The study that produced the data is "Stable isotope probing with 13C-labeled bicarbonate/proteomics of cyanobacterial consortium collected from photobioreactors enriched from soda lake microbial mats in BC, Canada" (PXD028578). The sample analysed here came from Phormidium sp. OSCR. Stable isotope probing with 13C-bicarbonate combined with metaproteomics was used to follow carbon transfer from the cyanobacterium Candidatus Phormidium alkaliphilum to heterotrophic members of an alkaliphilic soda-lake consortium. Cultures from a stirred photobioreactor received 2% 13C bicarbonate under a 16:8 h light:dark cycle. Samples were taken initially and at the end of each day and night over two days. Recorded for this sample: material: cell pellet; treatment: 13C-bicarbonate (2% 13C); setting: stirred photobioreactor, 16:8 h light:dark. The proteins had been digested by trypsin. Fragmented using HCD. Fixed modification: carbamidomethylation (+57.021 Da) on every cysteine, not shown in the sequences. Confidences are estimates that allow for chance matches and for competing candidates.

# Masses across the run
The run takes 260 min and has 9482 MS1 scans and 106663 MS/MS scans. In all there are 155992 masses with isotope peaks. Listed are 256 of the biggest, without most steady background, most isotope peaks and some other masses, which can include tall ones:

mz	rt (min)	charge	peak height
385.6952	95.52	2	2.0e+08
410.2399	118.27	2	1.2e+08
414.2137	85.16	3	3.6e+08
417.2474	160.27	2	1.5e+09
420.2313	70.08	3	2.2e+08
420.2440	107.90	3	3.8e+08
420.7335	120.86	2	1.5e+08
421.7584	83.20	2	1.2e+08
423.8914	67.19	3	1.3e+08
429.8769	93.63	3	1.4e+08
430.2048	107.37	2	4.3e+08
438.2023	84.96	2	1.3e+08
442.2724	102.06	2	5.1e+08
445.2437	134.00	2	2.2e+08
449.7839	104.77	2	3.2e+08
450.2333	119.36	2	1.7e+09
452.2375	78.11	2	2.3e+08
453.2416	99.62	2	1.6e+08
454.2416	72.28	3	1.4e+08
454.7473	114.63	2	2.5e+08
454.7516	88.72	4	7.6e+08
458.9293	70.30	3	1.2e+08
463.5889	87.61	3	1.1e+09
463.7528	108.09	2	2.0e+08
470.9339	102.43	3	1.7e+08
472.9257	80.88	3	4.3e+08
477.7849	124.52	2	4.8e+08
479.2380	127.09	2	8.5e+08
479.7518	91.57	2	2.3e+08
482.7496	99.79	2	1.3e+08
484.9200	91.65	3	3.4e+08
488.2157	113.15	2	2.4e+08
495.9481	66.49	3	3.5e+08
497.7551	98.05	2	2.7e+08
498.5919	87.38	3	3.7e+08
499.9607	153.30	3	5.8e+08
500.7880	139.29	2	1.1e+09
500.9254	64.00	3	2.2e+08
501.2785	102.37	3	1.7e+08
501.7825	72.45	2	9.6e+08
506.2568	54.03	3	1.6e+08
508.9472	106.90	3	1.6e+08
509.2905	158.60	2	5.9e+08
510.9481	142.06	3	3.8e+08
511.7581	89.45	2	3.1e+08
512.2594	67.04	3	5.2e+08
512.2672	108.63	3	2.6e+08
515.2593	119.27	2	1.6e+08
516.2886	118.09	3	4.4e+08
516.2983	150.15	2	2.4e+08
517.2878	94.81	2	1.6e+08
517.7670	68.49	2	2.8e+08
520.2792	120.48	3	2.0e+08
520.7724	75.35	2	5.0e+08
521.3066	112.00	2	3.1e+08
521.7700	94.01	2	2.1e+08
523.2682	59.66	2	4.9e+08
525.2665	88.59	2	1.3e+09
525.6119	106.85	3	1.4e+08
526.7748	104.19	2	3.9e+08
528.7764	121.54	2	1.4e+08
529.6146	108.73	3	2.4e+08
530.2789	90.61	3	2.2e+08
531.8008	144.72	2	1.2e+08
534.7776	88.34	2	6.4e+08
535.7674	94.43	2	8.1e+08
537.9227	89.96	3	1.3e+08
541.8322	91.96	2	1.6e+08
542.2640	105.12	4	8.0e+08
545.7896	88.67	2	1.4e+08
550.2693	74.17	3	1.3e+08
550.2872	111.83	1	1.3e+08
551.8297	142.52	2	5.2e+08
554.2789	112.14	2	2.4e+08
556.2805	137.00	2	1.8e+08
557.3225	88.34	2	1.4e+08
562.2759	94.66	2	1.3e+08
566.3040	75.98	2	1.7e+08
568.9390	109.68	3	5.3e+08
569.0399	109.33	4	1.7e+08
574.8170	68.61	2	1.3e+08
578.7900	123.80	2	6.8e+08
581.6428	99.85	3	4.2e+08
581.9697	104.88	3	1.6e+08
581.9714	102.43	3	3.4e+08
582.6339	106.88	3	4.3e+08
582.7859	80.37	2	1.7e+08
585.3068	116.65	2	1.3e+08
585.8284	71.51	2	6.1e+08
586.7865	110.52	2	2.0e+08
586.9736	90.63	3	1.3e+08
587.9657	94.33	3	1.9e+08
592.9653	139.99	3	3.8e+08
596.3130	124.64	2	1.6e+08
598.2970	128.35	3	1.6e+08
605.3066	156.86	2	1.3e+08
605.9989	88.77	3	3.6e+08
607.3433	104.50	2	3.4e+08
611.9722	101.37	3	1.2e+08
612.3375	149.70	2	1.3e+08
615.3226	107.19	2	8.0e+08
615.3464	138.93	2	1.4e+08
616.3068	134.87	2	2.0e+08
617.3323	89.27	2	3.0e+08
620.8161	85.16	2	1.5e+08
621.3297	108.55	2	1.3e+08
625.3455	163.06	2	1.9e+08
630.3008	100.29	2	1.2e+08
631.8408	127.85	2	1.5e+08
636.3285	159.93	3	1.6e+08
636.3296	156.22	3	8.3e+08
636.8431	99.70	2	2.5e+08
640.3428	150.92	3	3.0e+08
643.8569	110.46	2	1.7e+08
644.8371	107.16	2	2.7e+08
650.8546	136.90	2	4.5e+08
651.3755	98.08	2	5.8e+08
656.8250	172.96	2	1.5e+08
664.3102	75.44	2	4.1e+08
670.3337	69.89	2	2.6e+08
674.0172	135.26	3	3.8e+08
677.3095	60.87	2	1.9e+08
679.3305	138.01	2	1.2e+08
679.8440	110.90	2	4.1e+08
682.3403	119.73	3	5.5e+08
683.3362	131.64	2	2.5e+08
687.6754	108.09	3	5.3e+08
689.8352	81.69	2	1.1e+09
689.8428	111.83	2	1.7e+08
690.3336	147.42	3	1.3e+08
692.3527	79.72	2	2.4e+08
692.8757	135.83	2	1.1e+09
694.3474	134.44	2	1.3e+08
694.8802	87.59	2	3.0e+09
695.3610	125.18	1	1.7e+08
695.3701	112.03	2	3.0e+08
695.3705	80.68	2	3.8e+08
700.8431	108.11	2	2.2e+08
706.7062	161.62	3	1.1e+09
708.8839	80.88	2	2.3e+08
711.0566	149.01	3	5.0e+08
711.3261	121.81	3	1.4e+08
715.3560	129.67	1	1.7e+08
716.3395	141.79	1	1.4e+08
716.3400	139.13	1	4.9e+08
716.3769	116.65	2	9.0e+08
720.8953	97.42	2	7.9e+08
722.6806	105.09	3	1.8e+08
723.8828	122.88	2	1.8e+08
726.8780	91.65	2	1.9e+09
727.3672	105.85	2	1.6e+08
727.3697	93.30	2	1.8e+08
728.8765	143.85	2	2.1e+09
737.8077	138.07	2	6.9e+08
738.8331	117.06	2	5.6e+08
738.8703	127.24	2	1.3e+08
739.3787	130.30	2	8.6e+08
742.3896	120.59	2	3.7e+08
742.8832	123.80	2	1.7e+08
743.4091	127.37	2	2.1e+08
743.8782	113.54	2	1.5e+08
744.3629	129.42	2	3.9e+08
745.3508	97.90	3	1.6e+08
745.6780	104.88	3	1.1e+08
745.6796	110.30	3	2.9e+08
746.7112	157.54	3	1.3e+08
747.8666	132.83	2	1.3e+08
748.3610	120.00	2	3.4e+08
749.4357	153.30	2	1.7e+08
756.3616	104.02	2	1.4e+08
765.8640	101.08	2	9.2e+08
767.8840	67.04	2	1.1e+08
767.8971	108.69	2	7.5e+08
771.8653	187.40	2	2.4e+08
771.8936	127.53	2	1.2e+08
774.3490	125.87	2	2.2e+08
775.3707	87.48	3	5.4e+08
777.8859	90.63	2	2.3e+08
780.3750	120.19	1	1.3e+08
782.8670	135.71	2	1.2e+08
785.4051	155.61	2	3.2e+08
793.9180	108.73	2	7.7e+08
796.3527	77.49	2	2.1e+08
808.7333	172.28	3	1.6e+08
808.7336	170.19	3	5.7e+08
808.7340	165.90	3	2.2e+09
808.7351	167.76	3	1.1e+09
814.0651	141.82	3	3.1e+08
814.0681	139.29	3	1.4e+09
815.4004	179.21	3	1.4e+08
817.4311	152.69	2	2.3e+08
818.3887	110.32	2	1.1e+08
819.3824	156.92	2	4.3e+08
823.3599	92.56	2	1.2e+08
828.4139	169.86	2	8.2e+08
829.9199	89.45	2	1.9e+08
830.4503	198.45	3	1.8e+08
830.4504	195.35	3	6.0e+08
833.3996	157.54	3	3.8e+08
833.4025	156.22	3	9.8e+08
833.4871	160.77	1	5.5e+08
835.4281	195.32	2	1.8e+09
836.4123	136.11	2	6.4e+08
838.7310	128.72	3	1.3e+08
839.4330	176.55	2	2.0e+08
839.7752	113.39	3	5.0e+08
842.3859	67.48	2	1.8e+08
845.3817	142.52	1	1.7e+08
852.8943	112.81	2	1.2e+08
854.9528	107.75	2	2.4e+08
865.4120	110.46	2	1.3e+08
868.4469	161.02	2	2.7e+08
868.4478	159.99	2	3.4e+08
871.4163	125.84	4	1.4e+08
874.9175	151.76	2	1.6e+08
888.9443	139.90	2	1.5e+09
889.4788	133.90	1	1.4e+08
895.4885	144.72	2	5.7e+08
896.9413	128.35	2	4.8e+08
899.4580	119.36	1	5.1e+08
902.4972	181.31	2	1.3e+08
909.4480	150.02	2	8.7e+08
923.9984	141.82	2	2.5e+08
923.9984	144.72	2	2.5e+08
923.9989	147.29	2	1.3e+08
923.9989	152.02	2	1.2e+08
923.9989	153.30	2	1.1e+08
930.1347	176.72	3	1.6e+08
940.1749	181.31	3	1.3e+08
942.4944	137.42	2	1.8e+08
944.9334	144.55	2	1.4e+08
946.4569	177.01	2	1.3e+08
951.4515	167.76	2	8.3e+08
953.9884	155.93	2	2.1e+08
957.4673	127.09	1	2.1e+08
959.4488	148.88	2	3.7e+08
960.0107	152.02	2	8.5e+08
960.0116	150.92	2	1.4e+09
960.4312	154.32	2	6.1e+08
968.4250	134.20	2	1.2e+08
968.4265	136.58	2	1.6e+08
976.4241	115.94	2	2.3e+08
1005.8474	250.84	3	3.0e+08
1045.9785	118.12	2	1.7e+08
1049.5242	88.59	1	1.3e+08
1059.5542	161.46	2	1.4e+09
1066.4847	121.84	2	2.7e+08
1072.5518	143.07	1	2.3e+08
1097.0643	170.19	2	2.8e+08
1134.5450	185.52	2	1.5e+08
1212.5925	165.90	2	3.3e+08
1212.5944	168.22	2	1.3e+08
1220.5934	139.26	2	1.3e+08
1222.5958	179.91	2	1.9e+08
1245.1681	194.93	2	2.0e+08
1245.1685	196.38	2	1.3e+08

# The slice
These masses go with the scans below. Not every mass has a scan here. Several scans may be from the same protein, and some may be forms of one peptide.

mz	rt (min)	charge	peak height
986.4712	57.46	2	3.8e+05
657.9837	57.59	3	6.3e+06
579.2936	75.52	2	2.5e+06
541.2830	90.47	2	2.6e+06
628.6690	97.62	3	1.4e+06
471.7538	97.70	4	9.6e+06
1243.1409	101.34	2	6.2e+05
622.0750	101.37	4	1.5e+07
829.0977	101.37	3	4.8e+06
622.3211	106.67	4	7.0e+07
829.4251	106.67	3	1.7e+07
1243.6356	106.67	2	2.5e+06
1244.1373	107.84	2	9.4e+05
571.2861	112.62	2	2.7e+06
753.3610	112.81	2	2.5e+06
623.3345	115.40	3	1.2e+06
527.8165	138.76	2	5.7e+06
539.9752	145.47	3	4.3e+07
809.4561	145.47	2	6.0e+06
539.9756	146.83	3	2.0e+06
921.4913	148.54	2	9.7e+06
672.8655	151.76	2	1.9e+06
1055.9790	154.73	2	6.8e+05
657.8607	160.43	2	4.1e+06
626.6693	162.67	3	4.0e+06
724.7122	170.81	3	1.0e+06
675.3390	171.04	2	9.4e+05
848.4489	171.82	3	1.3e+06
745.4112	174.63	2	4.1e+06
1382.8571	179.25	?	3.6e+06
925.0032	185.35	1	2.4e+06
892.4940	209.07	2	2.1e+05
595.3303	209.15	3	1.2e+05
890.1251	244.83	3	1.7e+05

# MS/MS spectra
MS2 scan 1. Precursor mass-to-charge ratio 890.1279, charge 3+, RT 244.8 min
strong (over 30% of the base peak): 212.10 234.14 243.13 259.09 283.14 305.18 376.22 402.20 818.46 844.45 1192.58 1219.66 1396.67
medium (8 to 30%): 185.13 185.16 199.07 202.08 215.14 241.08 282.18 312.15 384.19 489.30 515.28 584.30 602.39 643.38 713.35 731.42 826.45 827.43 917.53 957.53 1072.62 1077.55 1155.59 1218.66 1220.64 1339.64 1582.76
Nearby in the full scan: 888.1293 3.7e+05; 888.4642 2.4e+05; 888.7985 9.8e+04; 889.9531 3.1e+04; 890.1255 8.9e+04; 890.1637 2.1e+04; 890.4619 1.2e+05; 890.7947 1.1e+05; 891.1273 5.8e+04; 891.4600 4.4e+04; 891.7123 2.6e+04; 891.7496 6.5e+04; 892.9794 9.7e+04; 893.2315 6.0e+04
Peptide: NSPLATFIIESVGFDCVSELLAASK
P(correct): 0.90
Fragment assignments: y2 (234.14), y3 (305.18), y4 (376.22), y5 (489.30), y6 (602.39), y7 (731.42), y8 (818.46), y9 (917.53), y10 (1077.55), y11 (1192.58), y12 (1339.64), y13 (1396.67), y15 (1582.76), b2 (202.08), b6 (584.30), b8 (844.45), b9 (957.53), b7-H2O (713.35), b8-H2O (826.45), b8-NH3 (827.43), b11-H2O (1155.59), int(LA) (185.13), int(IE-CO) (215.14), int(IE) (243.13), int(PLA) (282.18)

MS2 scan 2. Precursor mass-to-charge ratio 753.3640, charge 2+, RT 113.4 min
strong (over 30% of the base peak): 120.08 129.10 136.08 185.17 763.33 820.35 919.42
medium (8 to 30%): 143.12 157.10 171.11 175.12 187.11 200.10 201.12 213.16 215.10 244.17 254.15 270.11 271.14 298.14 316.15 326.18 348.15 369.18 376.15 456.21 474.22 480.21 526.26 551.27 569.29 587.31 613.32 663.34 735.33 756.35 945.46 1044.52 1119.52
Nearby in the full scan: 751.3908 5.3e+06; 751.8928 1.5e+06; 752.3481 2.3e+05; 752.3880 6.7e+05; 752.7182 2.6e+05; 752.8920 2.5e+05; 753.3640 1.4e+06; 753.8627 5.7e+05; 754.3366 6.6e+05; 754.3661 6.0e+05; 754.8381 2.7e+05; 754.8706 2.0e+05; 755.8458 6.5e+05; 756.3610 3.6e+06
Peptide: DVTASLVGPDAGKEM(ox)
P(correct): 0.99
Fragment assignments: y4 (480.21), y7 (763.33), y8 (820.35), y9 (919.42), y11 (1119.52), b2 (215.10), b3 (316.15), b5 (474.22), b6 (587.31), y8-CH4SO (756.35), b3-H2O (298.14), b4-H2O (369.18), b5-H2O (456.21), b6-H2O (569.29), a2 (187.11), int(VG-CO) (129.10), int(VG) (157.10), int(LV-CO) (185.17), int(VT) (201.12), int(LV) (213.16), int(VGP) (254.15), int(GPD) (270.11)

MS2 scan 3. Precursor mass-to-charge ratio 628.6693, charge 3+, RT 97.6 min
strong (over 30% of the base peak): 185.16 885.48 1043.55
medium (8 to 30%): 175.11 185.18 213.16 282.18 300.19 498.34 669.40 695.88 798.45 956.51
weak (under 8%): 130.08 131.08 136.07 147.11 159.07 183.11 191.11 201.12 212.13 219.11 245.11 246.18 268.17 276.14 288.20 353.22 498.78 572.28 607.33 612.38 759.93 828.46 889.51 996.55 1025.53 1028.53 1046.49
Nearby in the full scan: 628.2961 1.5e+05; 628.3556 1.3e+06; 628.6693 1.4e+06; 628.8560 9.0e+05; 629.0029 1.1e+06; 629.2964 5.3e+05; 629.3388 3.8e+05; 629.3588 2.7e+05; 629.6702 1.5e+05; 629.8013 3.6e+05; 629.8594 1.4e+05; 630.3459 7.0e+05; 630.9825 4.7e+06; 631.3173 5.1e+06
Peptide: not identified

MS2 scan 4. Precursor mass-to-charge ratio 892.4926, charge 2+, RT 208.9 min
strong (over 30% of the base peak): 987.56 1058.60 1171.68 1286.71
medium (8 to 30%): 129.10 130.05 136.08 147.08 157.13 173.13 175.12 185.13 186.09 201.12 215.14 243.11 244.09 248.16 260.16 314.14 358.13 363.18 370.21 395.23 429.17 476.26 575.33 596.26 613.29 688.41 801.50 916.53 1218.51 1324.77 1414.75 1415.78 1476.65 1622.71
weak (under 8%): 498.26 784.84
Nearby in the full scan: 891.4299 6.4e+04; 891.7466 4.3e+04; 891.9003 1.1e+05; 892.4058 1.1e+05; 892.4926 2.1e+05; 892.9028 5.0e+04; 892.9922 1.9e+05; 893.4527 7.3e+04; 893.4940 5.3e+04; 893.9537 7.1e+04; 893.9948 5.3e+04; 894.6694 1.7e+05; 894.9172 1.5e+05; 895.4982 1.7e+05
Peptide: LAANQDIAADLLVLGMR
P(correct): 0.99
Fragment assignments: y1 (175.12), y3 (363.18), y4 (476.26), y5 (575.33), y6 (688.41), y7 (801.50), y8 (916.53), y9 (987.56), y10 (1058.60), y11 (1171.68), y12 (1286.71), y13 (1414.75), b2 (185.13), b4 (370.21), b5 (498.26), b6 (613.29), b6-NH3 (596.26), a2 (157.13), int(AN) (186.09), int(NQ) (243.11), int(QD) (244.09), int(ANQ) (314.14), int(NQD) (358.13), int(ANQD) (429.17)

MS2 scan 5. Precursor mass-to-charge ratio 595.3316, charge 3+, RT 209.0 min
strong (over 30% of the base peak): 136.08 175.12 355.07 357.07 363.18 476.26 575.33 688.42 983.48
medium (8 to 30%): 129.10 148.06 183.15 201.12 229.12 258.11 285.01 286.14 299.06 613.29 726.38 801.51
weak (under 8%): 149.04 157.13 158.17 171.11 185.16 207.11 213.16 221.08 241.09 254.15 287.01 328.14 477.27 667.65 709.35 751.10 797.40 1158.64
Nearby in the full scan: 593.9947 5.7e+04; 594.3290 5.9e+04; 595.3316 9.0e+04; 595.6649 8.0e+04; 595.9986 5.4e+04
The same neutral mass as scan 4, in a different charge state and at about the same time. Recurring here: scan 4's b6, y1, y3, y4, y5, y6 and y7.
Peptide: LAANQDIAADLLVLGMR
P(correct): 0.99
Fragment assignments: y1 (175.12), y3 (363.18), y4 (476.26), y5 (575.33), y6 (688.42), y7 (801.51), b6 (613.29), b7 (726.38), b10 (983.48), b7-NH3 (709.35), a2 (157.13), int(LG) (171.11), int(LV-CO) (185.16), int(DI-CO) (201.12), int(LV) (213.16), int(DI) (229.12), int(AAD) (258.11)

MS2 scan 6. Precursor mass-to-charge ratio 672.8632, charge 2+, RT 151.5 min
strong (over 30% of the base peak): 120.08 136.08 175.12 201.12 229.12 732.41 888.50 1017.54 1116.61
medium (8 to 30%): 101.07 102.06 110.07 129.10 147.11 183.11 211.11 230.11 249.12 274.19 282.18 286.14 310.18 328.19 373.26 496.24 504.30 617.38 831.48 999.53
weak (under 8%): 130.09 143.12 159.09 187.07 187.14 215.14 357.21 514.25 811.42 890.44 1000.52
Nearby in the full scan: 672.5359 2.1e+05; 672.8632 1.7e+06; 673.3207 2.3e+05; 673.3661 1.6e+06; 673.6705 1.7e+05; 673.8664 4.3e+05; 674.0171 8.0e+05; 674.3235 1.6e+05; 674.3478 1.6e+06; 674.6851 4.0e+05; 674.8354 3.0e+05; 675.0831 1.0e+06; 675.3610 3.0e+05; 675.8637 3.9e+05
Peptide: EVVEGVDIMVVR
P(correct): 0.99
Fragment assignments: y1 (175.12), y2 (274.19), y3 (373.26), y4 (504.30), y5 (617.38), y6 (732.41), y7 (831.48), y8 (888.50), y9 (1017.54), y10 (1116.61), b2 (229.12), b3 (328.19), b5 (514.25), y9-H2O (999.53), y9-NH3 (1000.52), b2-H2O (211.11), b3-H2O (310.18), b5-H2O (496.24), a1 (102.06), a2 (201.12), int(EG) (187.07), int(VEG) (286.14)

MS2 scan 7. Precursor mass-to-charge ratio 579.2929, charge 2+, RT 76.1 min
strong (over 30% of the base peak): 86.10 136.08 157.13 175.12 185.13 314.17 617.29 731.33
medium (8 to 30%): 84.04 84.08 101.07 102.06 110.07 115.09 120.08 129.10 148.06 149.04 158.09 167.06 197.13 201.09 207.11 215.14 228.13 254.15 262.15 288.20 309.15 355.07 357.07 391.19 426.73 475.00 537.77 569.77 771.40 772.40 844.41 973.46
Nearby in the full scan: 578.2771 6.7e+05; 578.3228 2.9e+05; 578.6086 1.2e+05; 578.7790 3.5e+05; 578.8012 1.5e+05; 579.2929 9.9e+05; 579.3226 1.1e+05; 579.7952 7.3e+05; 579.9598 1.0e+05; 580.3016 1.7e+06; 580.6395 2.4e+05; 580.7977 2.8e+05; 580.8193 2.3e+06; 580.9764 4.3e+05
Peptide: LAELNPEESR
P(correct): 0.99
Fragment assignments: y1 (175.12), y2 (262.15), y3 (391.19), y5 (617.29), y5^2 (309.15), y6 (731.33), y7 (844.41), y8 (973.46), b2 (185.13), b3 (314.17), y1-NH3 (158.09), a2 (157.13), int(AE) (201.09), int(LN) (228.13), E-H2O immonium (84.04), L/I immonium (86.10), E immonium (102.06)

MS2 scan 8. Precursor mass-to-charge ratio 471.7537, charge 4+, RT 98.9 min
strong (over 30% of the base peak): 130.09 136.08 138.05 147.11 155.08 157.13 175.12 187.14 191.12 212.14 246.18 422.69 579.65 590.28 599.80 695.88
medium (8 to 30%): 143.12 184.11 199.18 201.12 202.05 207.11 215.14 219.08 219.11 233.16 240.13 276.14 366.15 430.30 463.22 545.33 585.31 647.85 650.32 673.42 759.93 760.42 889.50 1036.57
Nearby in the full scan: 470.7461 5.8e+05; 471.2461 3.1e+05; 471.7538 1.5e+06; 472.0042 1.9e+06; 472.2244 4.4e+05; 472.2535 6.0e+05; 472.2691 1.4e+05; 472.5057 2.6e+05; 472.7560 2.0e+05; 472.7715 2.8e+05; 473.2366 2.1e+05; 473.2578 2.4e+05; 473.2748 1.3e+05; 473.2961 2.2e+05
Peptide: no confident match

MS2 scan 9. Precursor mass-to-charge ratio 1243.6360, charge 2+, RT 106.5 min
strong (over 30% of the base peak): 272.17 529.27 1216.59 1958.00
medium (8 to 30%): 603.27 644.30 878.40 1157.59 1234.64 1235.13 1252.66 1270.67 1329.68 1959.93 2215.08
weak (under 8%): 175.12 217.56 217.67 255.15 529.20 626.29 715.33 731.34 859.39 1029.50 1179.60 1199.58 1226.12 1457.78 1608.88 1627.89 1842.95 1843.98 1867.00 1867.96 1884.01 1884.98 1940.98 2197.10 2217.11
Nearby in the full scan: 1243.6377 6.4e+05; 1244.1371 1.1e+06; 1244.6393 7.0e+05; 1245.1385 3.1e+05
Peptide: KGQSSDQQGLKLPQIYAN(deam)GAEPR
P(correct): 0.99
Fragment assignments: y1 (175.12), y2 (272.17), y5 (529.27), y6 (644.30), y7 (715.33), y8 (878.40), y11 (1216.59), y12 (1329.68), y13 (1457.78), y15 (1627.89), y17 (1884.01), y22^2 (1179.60), b6 (603.27), b8 (859.39), b10 (1029.50), b11 (1157.59), b12 (1270.67), b15 (1608.88), b17 (1842.95), b18 (1958.00), b21 (2215.08), y2-NH3 (255.15), y6-H2O (626.29), y11-NH3 (1199.58), b12-H2O (1252.66), b18-NH3 (1940.98), b21-H2O (2197.10), p-H2O^2 (1234.64), p-NH3^2 (1235.13)

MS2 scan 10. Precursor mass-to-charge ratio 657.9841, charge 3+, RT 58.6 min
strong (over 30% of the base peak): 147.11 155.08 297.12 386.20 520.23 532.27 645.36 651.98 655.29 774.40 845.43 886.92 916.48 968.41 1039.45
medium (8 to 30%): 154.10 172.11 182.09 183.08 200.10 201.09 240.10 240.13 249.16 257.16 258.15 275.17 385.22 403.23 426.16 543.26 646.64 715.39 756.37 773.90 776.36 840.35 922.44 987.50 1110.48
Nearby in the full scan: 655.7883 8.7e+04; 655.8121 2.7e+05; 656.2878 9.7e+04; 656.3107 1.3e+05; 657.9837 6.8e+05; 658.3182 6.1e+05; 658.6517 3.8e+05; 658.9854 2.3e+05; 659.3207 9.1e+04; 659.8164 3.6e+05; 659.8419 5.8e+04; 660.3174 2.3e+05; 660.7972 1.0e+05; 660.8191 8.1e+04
Peptide: QANEEREQAAAEIEQQK
P(correct): 0.99
Fragment assignments: y1 (147.11), y2 (275.17), y3 (403.23), y4 (532.27), y5 (645.36), y6 (774.40), y7 (845.43), y8 (916.48), y9 (987.50), y15^2 (886.92), y16^2 (922.44), b2 (200.10), y2-H2O (257.16), y2-NH3 (258.15), y3-H2O (385.22), y3-NH3 (386.20), b2-H2O (182.09), b2-NH3 (183.08), b3-NH3 (297.12), b4-NH3 (426.16), b7-NH3 (840.35), b8-NH3 (968.41), b9-NH3 (1039.45), b9-NH3^2 (520.23), b10-NH3 (1110.48), b12-H2O^2 (655.29), b14-H2O^2 (776.36), a2 (172.11), p-H2O^3 (651.98), int(AE) (201.09)

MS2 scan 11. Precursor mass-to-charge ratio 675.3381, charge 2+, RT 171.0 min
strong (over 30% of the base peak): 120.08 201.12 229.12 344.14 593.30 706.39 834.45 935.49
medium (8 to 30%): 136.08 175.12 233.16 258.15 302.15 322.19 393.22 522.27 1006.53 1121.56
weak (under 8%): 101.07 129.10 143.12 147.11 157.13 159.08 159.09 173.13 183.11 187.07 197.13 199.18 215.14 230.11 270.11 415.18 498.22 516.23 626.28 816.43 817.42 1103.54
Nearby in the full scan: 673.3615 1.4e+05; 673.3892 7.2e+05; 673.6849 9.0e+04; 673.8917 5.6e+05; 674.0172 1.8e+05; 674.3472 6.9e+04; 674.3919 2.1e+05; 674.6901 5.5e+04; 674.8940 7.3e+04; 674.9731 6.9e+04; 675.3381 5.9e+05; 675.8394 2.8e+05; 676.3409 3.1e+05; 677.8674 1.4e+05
Peptide: DLDATQLAEAFR
P(correct): 0.99
Fragment assignments: y1 (175.12), y2 (322.19), y3 (393.22), y4 (522.27), y5 (593.30), y6 (706.39), y7 (834.45), y8 (935.49), y9 (1006.53), y10 (1121.56), b2 (229.12), b3 (344.14), b4 (415.18), b5 (516.23), y7-NH3 (817.42), y10-H2O (1103.54), b5-H2O (498.22), b6-H2O (626.28), a2 (201.12), int(DA-CO) (159.08), int(DA) (187.07), int(TQ) (230.11), Q immonium (101.07), F immonium (120.08)

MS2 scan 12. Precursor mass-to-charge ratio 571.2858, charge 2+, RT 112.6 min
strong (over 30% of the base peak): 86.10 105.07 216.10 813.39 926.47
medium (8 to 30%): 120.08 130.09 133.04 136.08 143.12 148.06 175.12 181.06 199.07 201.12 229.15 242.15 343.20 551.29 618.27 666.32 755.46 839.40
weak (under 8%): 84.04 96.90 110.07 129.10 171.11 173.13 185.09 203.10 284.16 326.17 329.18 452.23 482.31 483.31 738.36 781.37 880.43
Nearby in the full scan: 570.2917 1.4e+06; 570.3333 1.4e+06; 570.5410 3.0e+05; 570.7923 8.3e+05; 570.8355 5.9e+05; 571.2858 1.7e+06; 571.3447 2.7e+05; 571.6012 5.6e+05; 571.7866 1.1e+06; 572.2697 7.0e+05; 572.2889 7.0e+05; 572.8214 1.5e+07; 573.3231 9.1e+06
Peptide: SQIFDVNYR
P(correct): 0.99
Fragment assignments: y1 (175.12), y3 (452.23), y4 (551.29), y5 (666.32), y6 (813.39), y7 (926.47), b2 (216.10), b3 (329.18), b2-NH3 (199.07), int(QI) (242.15), Q-NH3 immonium (84.04), L/I immonium (86.10), F immonium (120.08), Y immonium (136.08)

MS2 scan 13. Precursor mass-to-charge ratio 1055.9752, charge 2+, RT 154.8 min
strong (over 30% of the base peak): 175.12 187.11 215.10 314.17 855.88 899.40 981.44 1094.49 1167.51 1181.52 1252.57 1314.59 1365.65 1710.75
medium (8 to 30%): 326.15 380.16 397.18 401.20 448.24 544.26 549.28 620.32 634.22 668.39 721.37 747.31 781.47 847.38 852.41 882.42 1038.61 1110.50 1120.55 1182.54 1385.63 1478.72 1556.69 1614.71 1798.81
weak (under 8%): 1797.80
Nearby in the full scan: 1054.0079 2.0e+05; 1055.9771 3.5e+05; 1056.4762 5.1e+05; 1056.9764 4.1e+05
Peptide: DVVSPGGNAFGEEMTATCLR
P(correct): 0.99
Fragment assignments: y1 (175.12), y3 (448.24), y4 (549.28), y5 (620.32), y6 (721.37), y7 (852.41), y8 (981.44), y9 (1110.50), y10 (1167.51), y11 (1314.59), y12 (1385.63), y14 (1556.69), y16 (1710.75), y16^2 (855.88), y17 (1797.80), y17^2 (899.40), b2 (215.10), b3 (314.17), b4 (401.20), y16-NH3^2 (847.38), a2 (187.11), int(PGGN) (326.15), int(PGGNA) (397.18), int(PGGNAF) (544.26)

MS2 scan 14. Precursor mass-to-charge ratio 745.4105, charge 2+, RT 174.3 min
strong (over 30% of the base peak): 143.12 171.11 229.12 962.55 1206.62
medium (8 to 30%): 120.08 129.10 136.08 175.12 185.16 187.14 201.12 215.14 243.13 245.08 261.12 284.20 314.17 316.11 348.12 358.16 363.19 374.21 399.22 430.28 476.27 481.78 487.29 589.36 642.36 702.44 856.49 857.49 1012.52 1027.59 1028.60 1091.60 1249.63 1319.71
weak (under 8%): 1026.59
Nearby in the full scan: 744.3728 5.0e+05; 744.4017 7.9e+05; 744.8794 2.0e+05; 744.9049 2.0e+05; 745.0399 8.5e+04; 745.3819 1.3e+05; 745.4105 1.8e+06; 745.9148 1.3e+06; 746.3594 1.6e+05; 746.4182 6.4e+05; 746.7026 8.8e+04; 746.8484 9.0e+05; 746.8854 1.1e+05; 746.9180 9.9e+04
Peptide: AVLDEPYILLTDK
P(correct): 0.90
Competing matches: AVLDEPYILITDK, probability 0.05
I/L variants: identical fragment masses.
Fragment assignments under the best match: y3 (363.19), y4 (476.27), y5 (589.36), y6 (702.44), y8 (962.55), y8^2 (481.78), y9 (1091.60), y10 (1206.62), y11 (1319.71), b2 (171.11), b3 (284.20), b4 (399.22), y1-H2O (129.10), a2 (143.12), int(LT-CO) (187.14), int(LD-CO) (201.12), int(LT) (215.14), int(LD) (229.12), int(DE) (245.08), int(PY) (261.12), int(LDE) (358.16), int(PYI) (374.21), int(PYIL) (487.29), Y immonium (136.08)

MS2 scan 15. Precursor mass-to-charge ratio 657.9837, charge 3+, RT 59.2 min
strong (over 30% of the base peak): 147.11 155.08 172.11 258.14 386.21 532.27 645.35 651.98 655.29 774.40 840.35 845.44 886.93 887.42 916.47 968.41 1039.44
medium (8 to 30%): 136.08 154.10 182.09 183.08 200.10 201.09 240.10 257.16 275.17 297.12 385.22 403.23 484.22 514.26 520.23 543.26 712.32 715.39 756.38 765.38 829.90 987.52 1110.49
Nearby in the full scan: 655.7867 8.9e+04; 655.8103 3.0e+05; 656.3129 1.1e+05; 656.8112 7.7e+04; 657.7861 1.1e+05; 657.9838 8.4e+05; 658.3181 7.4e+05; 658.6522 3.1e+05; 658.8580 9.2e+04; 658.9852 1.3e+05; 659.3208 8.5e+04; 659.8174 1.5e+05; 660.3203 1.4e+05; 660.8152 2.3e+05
Same precursor as scan 10. Shared peaks include scan 10's y3, y4, y5, y6, y7, y8, y9 and y15^2.
Peptide: QANEEREQAAAEIEQQK
P(correct): 0.99
Fragment assignments: y1 (147.11), y2 (275.17), y3 (403.23), y4 (532.27), y5 (645.35), y6 (774.40), y7 (845.44), y8 (916.47), y9 (987.52), y13^2 (765.38), y14^2 (829.90), y15^2 (886.93), b2 (200.10), y2-H2O (257.16), y2-NH3 (258.14), y3-H2O (385.22), y3-NH3 (386.21), y4-H2O (514.26), y6-H2O (756.38), b2-H2O (182.09), b2-NH3 (183.08), b3-NH3 (297.12), b7-NH3 (840.35), b8-NH3 (968.41), b8-H2O^2 (484.22), b9-NH3 (1039.44), b9-NH3^2 (520.23), b10-NH3 (1110.49), b12-H2O^2 (655.29), b13-NH3^2 (712.32), a2 (172.11), p-H2O^3 (651.98), int(AE) (201.09), int(EREQ) (543.26), y15^2+i (887.42)

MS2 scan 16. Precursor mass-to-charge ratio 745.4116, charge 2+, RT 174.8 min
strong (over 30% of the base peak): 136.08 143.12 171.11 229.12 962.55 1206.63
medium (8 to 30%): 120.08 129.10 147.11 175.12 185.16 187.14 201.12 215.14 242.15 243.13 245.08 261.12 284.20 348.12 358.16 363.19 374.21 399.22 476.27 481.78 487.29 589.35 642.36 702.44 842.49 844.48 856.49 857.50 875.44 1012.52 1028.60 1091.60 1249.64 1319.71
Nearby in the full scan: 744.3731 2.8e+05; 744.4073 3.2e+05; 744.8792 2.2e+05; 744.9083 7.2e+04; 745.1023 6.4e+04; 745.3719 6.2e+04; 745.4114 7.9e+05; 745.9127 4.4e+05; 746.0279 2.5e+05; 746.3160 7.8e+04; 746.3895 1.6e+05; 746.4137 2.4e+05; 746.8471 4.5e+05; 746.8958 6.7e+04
Same precursor as scan 14. The peaks in common include scan 14's y4, y5, y6, y8, y8^2, y9, y10 and y11.
Peptide: AVLDEPYILLTDK
P(correct): 0.90
Competing matches: AVLDEPYILITDK, probability 0.05
I/L variants: identical fragment masses.
Fragment assignments under the best match: y1 (147.11), y3 (363.19), y4 (476.27), y5 (589.35), y6 (702.44), y8 (962.55), y8^2 (481.78), y9 (1091.60), y10 (1206.63), y11 (1319.71), b2 (171.11), b3 (284.20), b4 (399.22), y1-H2O (129.10), a2 (143.12), int(LT-CO) (187.14), int(LD-CO) (201.12), int(LT) (215.14), int(LD) (229.12), int(DE) (245.08), int(PY) (261.12), int(LDE) (358.16), int(PYI) (374.21), int(PYIL) (487.29), Y immonium (136.08)

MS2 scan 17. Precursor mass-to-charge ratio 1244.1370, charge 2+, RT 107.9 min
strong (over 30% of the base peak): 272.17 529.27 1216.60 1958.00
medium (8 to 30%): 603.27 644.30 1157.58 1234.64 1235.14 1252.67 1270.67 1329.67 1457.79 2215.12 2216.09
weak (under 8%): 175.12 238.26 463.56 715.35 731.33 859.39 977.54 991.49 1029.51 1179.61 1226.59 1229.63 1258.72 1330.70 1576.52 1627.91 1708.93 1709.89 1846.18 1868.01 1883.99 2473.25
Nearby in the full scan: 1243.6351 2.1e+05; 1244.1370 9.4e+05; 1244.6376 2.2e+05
Peptide: KGQSSDQQGLKLPQIYAN(deam)GAEPR isolated at M+1
P(correct): 0.90
Fragment assignments: y1 (175.12), y2 (272.17), y5 (529.27), y6 (644.30), y7 (715.35), y9 (991.49), y11 (1216.60), y12 (1329.67), y13 (1457.79), y15 (1627.91), y17 (1883.99), y22^2 (1179.61), b6 (603.27), b7 (731.33), b8 (859.39), b10 (1029.51), b11 (1157.58), b12 (1270.67), b18 (1958.00), b21 (2215.12), b12-H2O (1252.67), p-H2O^2 (1234.64), p-NH3^2 (1235.14)

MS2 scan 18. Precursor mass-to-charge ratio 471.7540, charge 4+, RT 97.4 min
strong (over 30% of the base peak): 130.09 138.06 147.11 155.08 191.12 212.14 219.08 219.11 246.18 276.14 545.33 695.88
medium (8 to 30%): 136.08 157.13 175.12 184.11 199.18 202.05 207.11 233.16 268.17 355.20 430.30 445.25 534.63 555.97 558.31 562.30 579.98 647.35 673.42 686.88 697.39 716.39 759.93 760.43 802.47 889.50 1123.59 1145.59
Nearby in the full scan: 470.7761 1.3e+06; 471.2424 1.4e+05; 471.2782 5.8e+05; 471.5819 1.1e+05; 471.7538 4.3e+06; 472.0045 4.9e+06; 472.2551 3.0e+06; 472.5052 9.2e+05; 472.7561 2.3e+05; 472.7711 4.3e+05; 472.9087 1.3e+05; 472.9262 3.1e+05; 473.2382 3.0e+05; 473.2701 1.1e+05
Peptide: unassigned

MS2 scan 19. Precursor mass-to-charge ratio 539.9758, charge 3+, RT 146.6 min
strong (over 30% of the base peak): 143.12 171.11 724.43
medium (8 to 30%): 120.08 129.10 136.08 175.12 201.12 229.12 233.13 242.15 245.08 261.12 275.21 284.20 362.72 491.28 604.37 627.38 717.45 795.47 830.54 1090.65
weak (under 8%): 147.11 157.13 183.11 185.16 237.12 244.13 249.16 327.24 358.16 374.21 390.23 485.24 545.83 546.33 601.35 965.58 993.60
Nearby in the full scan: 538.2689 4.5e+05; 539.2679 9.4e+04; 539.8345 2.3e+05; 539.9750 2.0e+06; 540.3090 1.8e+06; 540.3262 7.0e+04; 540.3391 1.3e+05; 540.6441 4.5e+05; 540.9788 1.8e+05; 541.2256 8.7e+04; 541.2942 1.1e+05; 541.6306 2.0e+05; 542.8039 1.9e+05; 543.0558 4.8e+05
Relative to scan 16, the neutral mass is about 128.10 Da heavier. Recurring here: that scan's b2, b3 and y1. Moved by the same mass: that scan's y3 to 491.28 (y4 here), y4 to 604.37 (y5 here), y5 to 717.45 (y6 here), y6 to 830.54 (y7 here), y8 to 1090.65 (y9 here).
Peptide: AVLDEPYILLTDKK
P(correct): 0.90
Competing matches: AVLDEPYILITDKK, probability 0.05
I/L variants: identical fragment masses.
Fragment assignments under the best match: y1 (147.11), y2 (275.21), y3 (390.23), y4 (491.28), y5 (604.37), y6 (717.45), y7 (830.54), y8 (993.60), y9 (1090.65), y9^2 (545.83), b2 (171.11), b3 (284.20), y1-H2O (129.10), y10-H2O^2 (601.35), a2 (143.12), int(LD-CO) (201.12), int(LD) (229.12), int(PY-CO) (233.13), int(DK) (244.13), int(DE) (245.08), int(PY) (261.12), int(LDE) (358.16), int(PYI) (374.21), Y immonium (136.08), y9^2+i (546.33)

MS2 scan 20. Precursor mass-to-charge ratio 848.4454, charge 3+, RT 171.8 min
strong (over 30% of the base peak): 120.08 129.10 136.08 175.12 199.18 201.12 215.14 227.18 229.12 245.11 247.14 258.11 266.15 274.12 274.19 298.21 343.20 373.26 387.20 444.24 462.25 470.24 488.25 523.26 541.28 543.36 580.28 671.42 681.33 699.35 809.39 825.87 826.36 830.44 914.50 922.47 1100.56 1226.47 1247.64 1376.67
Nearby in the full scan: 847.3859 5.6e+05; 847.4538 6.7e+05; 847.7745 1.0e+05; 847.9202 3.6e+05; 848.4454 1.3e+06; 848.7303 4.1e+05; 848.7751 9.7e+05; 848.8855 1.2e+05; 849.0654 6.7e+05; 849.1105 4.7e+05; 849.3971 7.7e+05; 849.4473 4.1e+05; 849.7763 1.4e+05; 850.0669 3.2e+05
Peptide: ILAAEGLGTNVQEFGENEQGLVVR
P(correct): 0.90
Fragment assignments: y1 (175.12), y2 (274.19), y3 (373.26), y5 (543.36), y6 (671.42), y8 (914.50), y10 (1100.56), y11 (1247.64), y12 (1376.67), b2 (227.18), b3 (298.21), a2 (199.18), int(AEG) (258.11), F immonium (120.08)

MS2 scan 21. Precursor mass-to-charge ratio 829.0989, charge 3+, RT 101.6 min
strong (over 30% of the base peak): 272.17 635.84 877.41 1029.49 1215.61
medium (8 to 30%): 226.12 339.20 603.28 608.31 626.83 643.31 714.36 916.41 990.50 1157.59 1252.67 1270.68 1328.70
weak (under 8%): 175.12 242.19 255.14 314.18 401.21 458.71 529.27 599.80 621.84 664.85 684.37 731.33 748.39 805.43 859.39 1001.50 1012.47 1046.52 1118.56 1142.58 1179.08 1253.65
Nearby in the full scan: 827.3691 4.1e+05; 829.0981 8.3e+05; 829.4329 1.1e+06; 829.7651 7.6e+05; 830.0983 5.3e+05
Compared with scan 9, the neutral mass is about 0.98 Da lighter. The peaks in common include that scan's b6, b8, b10, b11, b12, y1, y2 and y5. Moved by the same mass: that scan's y6 to 643.31, y7 to 714.36, y8 to 877.41, y11 to 1215.61, y12 to 1328.70.
Peptide: KGQSSDQQGLKLPQIYANGAEPR
P(correct): 0.99
Fragment assignments: y1 (175.12), y2 (272.17), y5 (529.27), y6 (643.31), y7 (714.36), y8 (877.41), y9 (990.50), y10 (1118.56), y11 (1215.61), y11^2 (608.31), y12 (1328.70), y12^2 (664.85), y22^2 (1179.08), b3 (314.18), b4 (401.21), b6 (603.28), b7 (731.33), b8 (859.39), b9 (916.41), b9^2 (458.71), b10 (1029.49), b11 (1157.59), b12 (1270.68), b12^2 (635.84), b13^2 (684.37), b14^2 (748.39), y2-NH3 (255.14), y11-NH3^2 (599.80), y15-NH3^2 (805.43), b10-NH3 (1012.47), b12-H2O (1252.67), b12-NH3 (1253.65), b12-H2O^2 (626.83), a10 (1001.50), int(PQ) (226.12), int(LK) (242.19), int(LPQ) (339.20)

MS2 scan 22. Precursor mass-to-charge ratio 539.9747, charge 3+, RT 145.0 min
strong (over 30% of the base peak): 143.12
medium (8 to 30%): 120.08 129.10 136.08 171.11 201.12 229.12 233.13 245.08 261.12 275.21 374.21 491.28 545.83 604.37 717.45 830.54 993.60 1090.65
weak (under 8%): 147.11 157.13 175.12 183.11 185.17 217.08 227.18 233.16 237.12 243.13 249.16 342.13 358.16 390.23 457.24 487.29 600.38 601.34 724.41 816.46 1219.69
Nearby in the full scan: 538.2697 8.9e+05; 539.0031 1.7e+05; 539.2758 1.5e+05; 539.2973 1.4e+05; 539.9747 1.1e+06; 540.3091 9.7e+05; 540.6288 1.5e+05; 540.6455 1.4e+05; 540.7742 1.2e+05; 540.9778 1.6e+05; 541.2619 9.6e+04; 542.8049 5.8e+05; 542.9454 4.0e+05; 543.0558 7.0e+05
Same precursor as scan 19, but 2 min earlier. Recurring here: that scan's y3, y4, y5, y6, y7, y8, y9 and y9^2.
Peptide: AVLDEPYILLTDKK
P(correct): 0.90
Competing matches: AVLDEPYILITDKK, probability 0.05
I/L variants: identical fragment masses.
Fragment assignments under the best match: y1 (147.11), y2 (275.21), y3 (390.23), y4 (491.28), y5 (604.37), y6 (717.45), y7 (830.54), y8 (993.60), y9 (1090.65), y9^2 (545.83), y10 (1219.69), y12^2 (724.41), b2 (171.11), y1-H2O (129.10), y10-H2O^2 (601.34), a2 (143.12), int(LD-CO) (201.12), int(TD) (217.08), int(IL) (227.18), int(LD) (229.12), int(PY-CO) (233.13), int(DE) (245.08), int(PY) (261.12), int(DEP) (342.13), int(LDE) (358.16), int(PYI) (374.21), int(PYIL) (487.29), int(PYILL) (600.38), Y immonium (136.08)

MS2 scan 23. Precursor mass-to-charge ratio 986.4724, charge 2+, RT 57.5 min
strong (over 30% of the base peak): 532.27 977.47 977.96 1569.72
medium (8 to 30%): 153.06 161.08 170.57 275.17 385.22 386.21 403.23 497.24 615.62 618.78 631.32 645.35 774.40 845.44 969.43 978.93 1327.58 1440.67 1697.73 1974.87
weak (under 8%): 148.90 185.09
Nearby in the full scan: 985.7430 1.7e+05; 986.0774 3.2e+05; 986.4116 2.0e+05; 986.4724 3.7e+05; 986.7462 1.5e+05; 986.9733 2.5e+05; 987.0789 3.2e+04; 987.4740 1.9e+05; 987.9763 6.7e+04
Same neutral mass as scan 10, at another charge. The peaks in common include scan 10's y2, y3, y4, y5, y6 and y7.
Peptide: QANEEREQAAAEIEQQK
P(correct): 0.90
Fragment assignments: y2 (275.17), y3 (403.23), y4 (532.27), y5 (645.35), y6 (774.40), y7 (845.44), b12 (1327.58), b13 (1440.67), b14 (1569.72), y3-H2O (385.22), y3-NH3 (386.21), p-H2O^2 (977.47), p-NH3^2 (977.96)

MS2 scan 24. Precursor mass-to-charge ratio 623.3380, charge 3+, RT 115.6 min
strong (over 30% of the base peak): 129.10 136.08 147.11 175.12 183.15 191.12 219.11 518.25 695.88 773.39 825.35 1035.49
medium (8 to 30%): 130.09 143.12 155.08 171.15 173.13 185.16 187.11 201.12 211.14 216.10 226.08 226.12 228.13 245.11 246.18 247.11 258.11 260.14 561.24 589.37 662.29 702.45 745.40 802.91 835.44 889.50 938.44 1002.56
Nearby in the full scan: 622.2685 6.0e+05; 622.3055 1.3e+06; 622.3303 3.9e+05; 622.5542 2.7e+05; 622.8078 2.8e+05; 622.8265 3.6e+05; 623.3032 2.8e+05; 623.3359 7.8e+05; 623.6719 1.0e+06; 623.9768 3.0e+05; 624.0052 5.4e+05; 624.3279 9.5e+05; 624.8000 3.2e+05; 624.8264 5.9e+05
Peptide: FAMKPGLSFSEKD(me)AVVK
P(correct): 0.25
Competing matches: FAMKPGLSFSE(me)KDAVVK, probability 0.10; FAMKPGLSFSEK(me)DAVVK, probability 0.05; other, probability 0.60
Too few site-determining ions to place the modification firmly.
Fragment assignments under the best match: y1 (147.11), y2 (246.18), y3^2 (173.13), y8 (889.50), y13^2 (695.88), b2 (219.11), y1-H2O (129.10), y1-NH3 (130.09), b15-H2O^2 (802.91), a2 (191.12)

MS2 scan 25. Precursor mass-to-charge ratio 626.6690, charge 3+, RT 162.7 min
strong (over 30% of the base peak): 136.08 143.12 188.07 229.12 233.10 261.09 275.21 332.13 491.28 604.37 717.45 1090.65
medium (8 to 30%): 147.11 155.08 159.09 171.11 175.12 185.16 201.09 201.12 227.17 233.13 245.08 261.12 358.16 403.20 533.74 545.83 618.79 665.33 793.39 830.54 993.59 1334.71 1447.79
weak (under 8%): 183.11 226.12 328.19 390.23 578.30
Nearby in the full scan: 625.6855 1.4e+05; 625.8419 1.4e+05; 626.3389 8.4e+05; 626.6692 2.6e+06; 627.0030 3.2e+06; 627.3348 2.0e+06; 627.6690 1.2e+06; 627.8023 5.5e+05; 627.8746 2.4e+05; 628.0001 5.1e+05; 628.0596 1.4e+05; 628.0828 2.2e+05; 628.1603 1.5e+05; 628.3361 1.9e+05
Against scan 19, this peptide measures about 260.08 Da heavier. Shared peaks include that scan's y3, y4, y5, y6, y7, y8, y9 and y9^2.
Peptide: MEAVLDEPYILLTDKK
P(correct): 0.75
Competing matches: MEAVLDEPYILITDKK, probability 0.25
I/L variants: identical fragment masses.
Fragment assignments under the best match: y1 (147.11), y2 (275.21), y3 (390.23), y4 (491.28), y5 (604.37), y6 (717.45), y7 (830.54), y8 (993.59), y9 (1090.65), y9^2 (545.83), y11 (1334.71), y12 (1447.79), b2 (261.09), b3 (332.13), a2 (233.10), int(AV-CO) (143.12), int(AV) (171.11), int(EA) (201.09), int(LD-CO) (201.12), int(IL) (227.17), int(LD) (229.12), int(PY-CO) (233.13), int(DE) (245.08), int(PY) (261.12), int(VLD) (328.19), int(LDE) (358.16), Y immonium (136.08)

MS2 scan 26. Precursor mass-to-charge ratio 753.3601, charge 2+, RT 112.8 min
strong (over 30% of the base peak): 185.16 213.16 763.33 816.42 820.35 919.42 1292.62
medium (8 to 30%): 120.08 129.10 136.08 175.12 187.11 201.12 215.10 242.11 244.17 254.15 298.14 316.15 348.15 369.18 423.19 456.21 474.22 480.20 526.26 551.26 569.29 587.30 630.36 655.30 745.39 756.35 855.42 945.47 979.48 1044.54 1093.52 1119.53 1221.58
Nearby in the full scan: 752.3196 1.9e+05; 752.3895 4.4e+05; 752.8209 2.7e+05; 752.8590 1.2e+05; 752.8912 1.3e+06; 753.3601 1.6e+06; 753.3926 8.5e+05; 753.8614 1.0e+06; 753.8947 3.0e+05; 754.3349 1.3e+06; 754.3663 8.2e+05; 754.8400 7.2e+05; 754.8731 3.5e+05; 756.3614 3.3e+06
The same precursor as scan 2. Shared peaks include scan 2's b2, b3, b5, b6, y7, y8, y9 and y11.
Peptide: DVTASLVGPDAGKEM(ox)
P(correct): 0.99
Fragment assignments: y3 (423.19), y7 (763.33), y8 (820.35), y9 (919.42), y11 (1119.53), b2 (215.10), b3 (316.15), b5 (474.22), b6 (587.30), y8-CH4SO (756.35), y9-CH4SO (855.42), y11-H2O^2 (551.26), b3-H2O (298.14), b4-H2O (369.18), b5-H2O (456.21), b6-H2O (569.29), a2 (187.11), int(LV-CO) (185.16), int(VT) (201.12), int(LV) (213.16), int(VGP) (254.15)

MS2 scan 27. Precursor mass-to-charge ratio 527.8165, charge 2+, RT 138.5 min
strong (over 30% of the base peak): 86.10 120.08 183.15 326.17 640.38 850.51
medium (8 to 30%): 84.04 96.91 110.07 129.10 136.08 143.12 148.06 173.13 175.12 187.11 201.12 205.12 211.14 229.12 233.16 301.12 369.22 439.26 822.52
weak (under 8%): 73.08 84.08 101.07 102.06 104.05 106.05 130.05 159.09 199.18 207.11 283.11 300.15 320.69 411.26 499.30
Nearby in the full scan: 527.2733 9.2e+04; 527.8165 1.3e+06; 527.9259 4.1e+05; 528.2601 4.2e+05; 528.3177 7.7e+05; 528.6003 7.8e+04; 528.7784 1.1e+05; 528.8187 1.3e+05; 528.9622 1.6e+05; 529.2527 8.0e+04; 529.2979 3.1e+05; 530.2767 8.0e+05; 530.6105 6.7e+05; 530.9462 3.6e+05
Peptide: QRLELPIVS
P(correct): 0.95
Fragment assignments: y1 (106.05), y2 (205.12), b5 (640.38), b5^2 (320.69), b6^2 (369.22), b7 (850.51), y2-H2O (187.11), a1 (101.07), a7 (822.52), E-H2O immonium (84.04), L/I immonium (86.10), E immonium (102.06)

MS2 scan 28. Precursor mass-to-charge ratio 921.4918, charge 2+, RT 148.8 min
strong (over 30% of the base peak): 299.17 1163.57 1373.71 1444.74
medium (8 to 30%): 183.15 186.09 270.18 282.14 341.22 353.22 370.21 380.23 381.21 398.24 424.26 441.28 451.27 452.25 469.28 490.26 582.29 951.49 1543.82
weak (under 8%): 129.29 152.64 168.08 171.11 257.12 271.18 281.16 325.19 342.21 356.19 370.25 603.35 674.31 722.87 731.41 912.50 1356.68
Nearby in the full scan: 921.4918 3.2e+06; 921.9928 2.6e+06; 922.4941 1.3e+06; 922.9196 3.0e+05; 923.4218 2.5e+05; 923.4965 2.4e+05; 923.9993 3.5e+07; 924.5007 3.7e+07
Peptide: QGVVAPIPEGYQLSANAK
P(correct): 0.75
Competing matches: other, probability 0.25
Fragment assignments: y5 (490.26), y6 (603.35), y7 (731.41), y9 (951.49), b2 (186.09), b2-H2O (168.08), p-H2O^2 (912.50)

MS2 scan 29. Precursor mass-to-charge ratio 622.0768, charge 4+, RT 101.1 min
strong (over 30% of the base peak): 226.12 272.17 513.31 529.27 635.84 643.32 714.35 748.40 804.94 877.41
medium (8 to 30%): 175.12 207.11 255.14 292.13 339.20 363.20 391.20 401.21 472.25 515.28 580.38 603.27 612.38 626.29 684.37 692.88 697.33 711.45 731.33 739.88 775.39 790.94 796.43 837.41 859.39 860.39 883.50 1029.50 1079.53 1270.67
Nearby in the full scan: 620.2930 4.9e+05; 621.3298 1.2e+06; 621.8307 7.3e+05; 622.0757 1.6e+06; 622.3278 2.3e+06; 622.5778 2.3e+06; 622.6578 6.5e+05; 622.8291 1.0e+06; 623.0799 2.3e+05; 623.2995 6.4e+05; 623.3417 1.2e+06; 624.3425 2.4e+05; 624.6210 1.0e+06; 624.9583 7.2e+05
The same neutral mass as scan 21, at another charge. The peaks in common include that scan's b13^2, b14^2, y1, y2, y5, y6, y7 and y8.
Peptide: KGQSSDQQGLKLPQIYANGAEPR
P(correct): 0.99
Fragment assignments: y1 (175.12), y2 (272.17), y4 (472.25), y5 (529.27), y6 (643.32), y7 (714.35), y8 (877.41), b4 (401.21), b6 (603.27), b7 (731.33), b8 (859.39), b10 (1029.50), b12 (1270.67), b12^2 (635.84), b13^2 (684.37), b14^2 (748.40), b15^2 (804.94), y2-NH3 (255.14), y6-NH3 (626.29), y7-NH3 (697.33), y8-NH3 (860.39), b14-NH3^2 (739.88), b15-NH3^2 (796.43), int(PQ) (226.12), int(LPQ) (339.20)

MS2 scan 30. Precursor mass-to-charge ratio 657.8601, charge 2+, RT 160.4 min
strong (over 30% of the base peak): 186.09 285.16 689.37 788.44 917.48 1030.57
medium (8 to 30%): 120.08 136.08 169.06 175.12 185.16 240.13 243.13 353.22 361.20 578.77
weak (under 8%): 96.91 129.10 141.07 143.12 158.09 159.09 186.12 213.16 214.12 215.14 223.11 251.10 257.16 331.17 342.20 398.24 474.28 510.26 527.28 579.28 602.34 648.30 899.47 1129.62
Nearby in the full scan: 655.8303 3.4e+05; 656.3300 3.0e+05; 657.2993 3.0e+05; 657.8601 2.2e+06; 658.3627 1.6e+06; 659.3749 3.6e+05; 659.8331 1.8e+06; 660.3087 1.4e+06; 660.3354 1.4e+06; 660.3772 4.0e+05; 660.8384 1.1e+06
Peptide: ANVLEVSQLWR
P(correct): 0.99
Fragment assignments: y1 (175.12), y2 (361.20), y3 (474.28), y4 (602.34), y5 (689.37), y6 (788.44), y7 (917.48), y8 (1030.57), b2 (186.09), b3 (285.16), b4 (398.24), b5 (527.28), y7-H2O (899.47), b2-NH3 (169.06), b5-NH3 (510.26), a2 (158.09), a3 (257.16), int(VL-CO) (185.16), int(NV-CO) (186.12), int(VL) (213.16), int(NV) (214.12), int(LE-CO) (215.14), int(LE) (243.13), int(VLE) (342.20), W immonium (159.09)

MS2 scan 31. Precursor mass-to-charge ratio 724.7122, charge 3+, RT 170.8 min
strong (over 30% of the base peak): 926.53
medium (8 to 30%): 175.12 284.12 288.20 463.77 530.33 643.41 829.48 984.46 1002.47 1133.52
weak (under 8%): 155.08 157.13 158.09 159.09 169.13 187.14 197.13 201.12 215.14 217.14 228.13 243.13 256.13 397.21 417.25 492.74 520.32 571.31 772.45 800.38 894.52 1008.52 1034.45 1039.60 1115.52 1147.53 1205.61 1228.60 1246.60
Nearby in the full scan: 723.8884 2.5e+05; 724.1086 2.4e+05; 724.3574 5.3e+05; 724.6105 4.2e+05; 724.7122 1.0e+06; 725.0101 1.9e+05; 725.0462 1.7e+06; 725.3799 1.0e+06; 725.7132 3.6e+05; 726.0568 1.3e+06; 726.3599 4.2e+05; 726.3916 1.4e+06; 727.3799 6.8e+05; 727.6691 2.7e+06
Peptide: VKIDDGGDTTMLPGELIELR
P(correct): 0.99
Fragment assignments: y1 (175.12), y2 (288.20), y3 (417.25), y4 (530.33), y5 (643.41), y6 (772.45), y7 (829.48), y8 (926.53), y8^2 (463.77), y9^2 (520.32), b5 (571.31), b8 (800.38), b10 (1002.47), b11 (1133.52), b12 (1246.60), y1-NH3 (158.09), b10-H2O (984.46), b10-H2O^2 (492.74), int(PG) (155.08), int(EL-CO) (215.14), int(EL) (243.13), int(PGE) (284.12), int(LPGE) (397.21)

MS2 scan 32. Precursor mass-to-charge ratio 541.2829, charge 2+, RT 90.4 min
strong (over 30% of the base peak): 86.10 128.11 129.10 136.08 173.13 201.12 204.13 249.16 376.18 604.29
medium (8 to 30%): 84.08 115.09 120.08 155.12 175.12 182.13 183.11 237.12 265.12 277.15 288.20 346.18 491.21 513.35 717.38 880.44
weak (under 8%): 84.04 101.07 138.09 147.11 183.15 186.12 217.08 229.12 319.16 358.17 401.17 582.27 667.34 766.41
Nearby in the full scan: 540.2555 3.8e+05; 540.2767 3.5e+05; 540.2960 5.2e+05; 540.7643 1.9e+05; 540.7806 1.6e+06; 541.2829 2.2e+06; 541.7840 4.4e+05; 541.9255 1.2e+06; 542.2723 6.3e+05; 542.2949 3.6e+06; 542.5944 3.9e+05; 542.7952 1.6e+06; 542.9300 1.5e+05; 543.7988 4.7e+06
Peptide: TDVVYSEIR
P(correct): 0.90
Fragment assignments: y1 (175.12), y2 (288.20), y5 (667.34), y6 (766.41), b2 (217.08), E-H2O immonium (84.04), L/I immonium (86.10), Y immonium (136.08)

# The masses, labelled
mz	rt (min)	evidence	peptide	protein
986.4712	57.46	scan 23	QANEEREQAAAEIEQQK	-
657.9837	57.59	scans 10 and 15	QANEEREQAAAEIEQQK	-
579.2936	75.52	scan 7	LAELNPEESR	-
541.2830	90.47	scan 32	TDVVYSEIR	-
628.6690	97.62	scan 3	unknown	-
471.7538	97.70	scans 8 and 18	unknown	-
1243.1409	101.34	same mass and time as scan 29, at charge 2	KGQSSDQQGLKLPQIYANGAEPR	-
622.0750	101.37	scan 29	KGQSSDQQGLKLPQIYANGAEPR	-
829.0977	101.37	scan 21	KGQSSDQQGLKLPQIYANGAEPR	-
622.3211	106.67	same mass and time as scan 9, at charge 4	KGQSSDQQGLKLPQIYAN(deam)GAEPR	-
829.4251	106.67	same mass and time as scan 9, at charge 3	KGQSSDQQGLKLPQIYAN(deam)GAEPR	-
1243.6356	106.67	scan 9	KGQSSDQQGLKLPQIYAN(deam)GAEPR	-
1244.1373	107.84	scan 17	KGQSSDQQGLKLPQIYAN(deam)GAEPR isolated at M+1	-
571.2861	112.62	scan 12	SQIFDVNYR	-
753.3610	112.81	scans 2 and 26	DVTASLVGPDAGKEM(ox)	-
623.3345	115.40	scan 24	FAMKPGLSFSEKD(me)AVVK (only a guess)	-
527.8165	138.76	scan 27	QRLELPIVS	-
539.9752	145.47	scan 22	AVLDEPYILLTDKK	groEL
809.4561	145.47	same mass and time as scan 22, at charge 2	AVLDEPYILLTDKK	groEL
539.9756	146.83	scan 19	AVLDEPYILLTDKK	groEL
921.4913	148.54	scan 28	QGVVAPIPEGYQLSANAK (uncertain)	-
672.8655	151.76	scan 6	EVVEGVDIMVVR	leuB
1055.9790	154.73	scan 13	DVVSPGGNAFGEEMTATCLR	-
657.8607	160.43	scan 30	ANVLEVSQLWR	leuB
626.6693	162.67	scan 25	MEAVLDEPYILLTDKK (I or L uncertain)	groEL
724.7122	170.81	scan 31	VKIDDGGDTTMLPGELIELR	-
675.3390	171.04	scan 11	DLDATQLAEAFR	-
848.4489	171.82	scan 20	ILAAEGLGTNVQEFGENEQGLVVR	-
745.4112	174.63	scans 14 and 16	AVLDEPYILLTDK	groEL
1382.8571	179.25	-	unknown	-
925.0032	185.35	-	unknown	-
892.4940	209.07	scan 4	LAANQDIAADLLVLGMR	-
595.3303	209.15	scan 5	LAANQDIAADLLVLGMR	-
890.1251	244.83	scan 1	NSPLATFIIESVGFDCVSELLAASK	-

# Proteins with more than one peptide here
- Scans 6 and 30: 2 peptides of 3-isopropylmalate dehydrogenase (leuB, A0A1U7J569, Phormidium tenue). These scans cover residues 125-136 and 195-205 of its 360 residues.
- Scans 14, 16, 19, 22 and 25: 3 peptides of Chaperonin GroEL (groEL, A0A1U7J0I0, Phormidium tenue). These scans cover residues 210-225 of its 543 residues.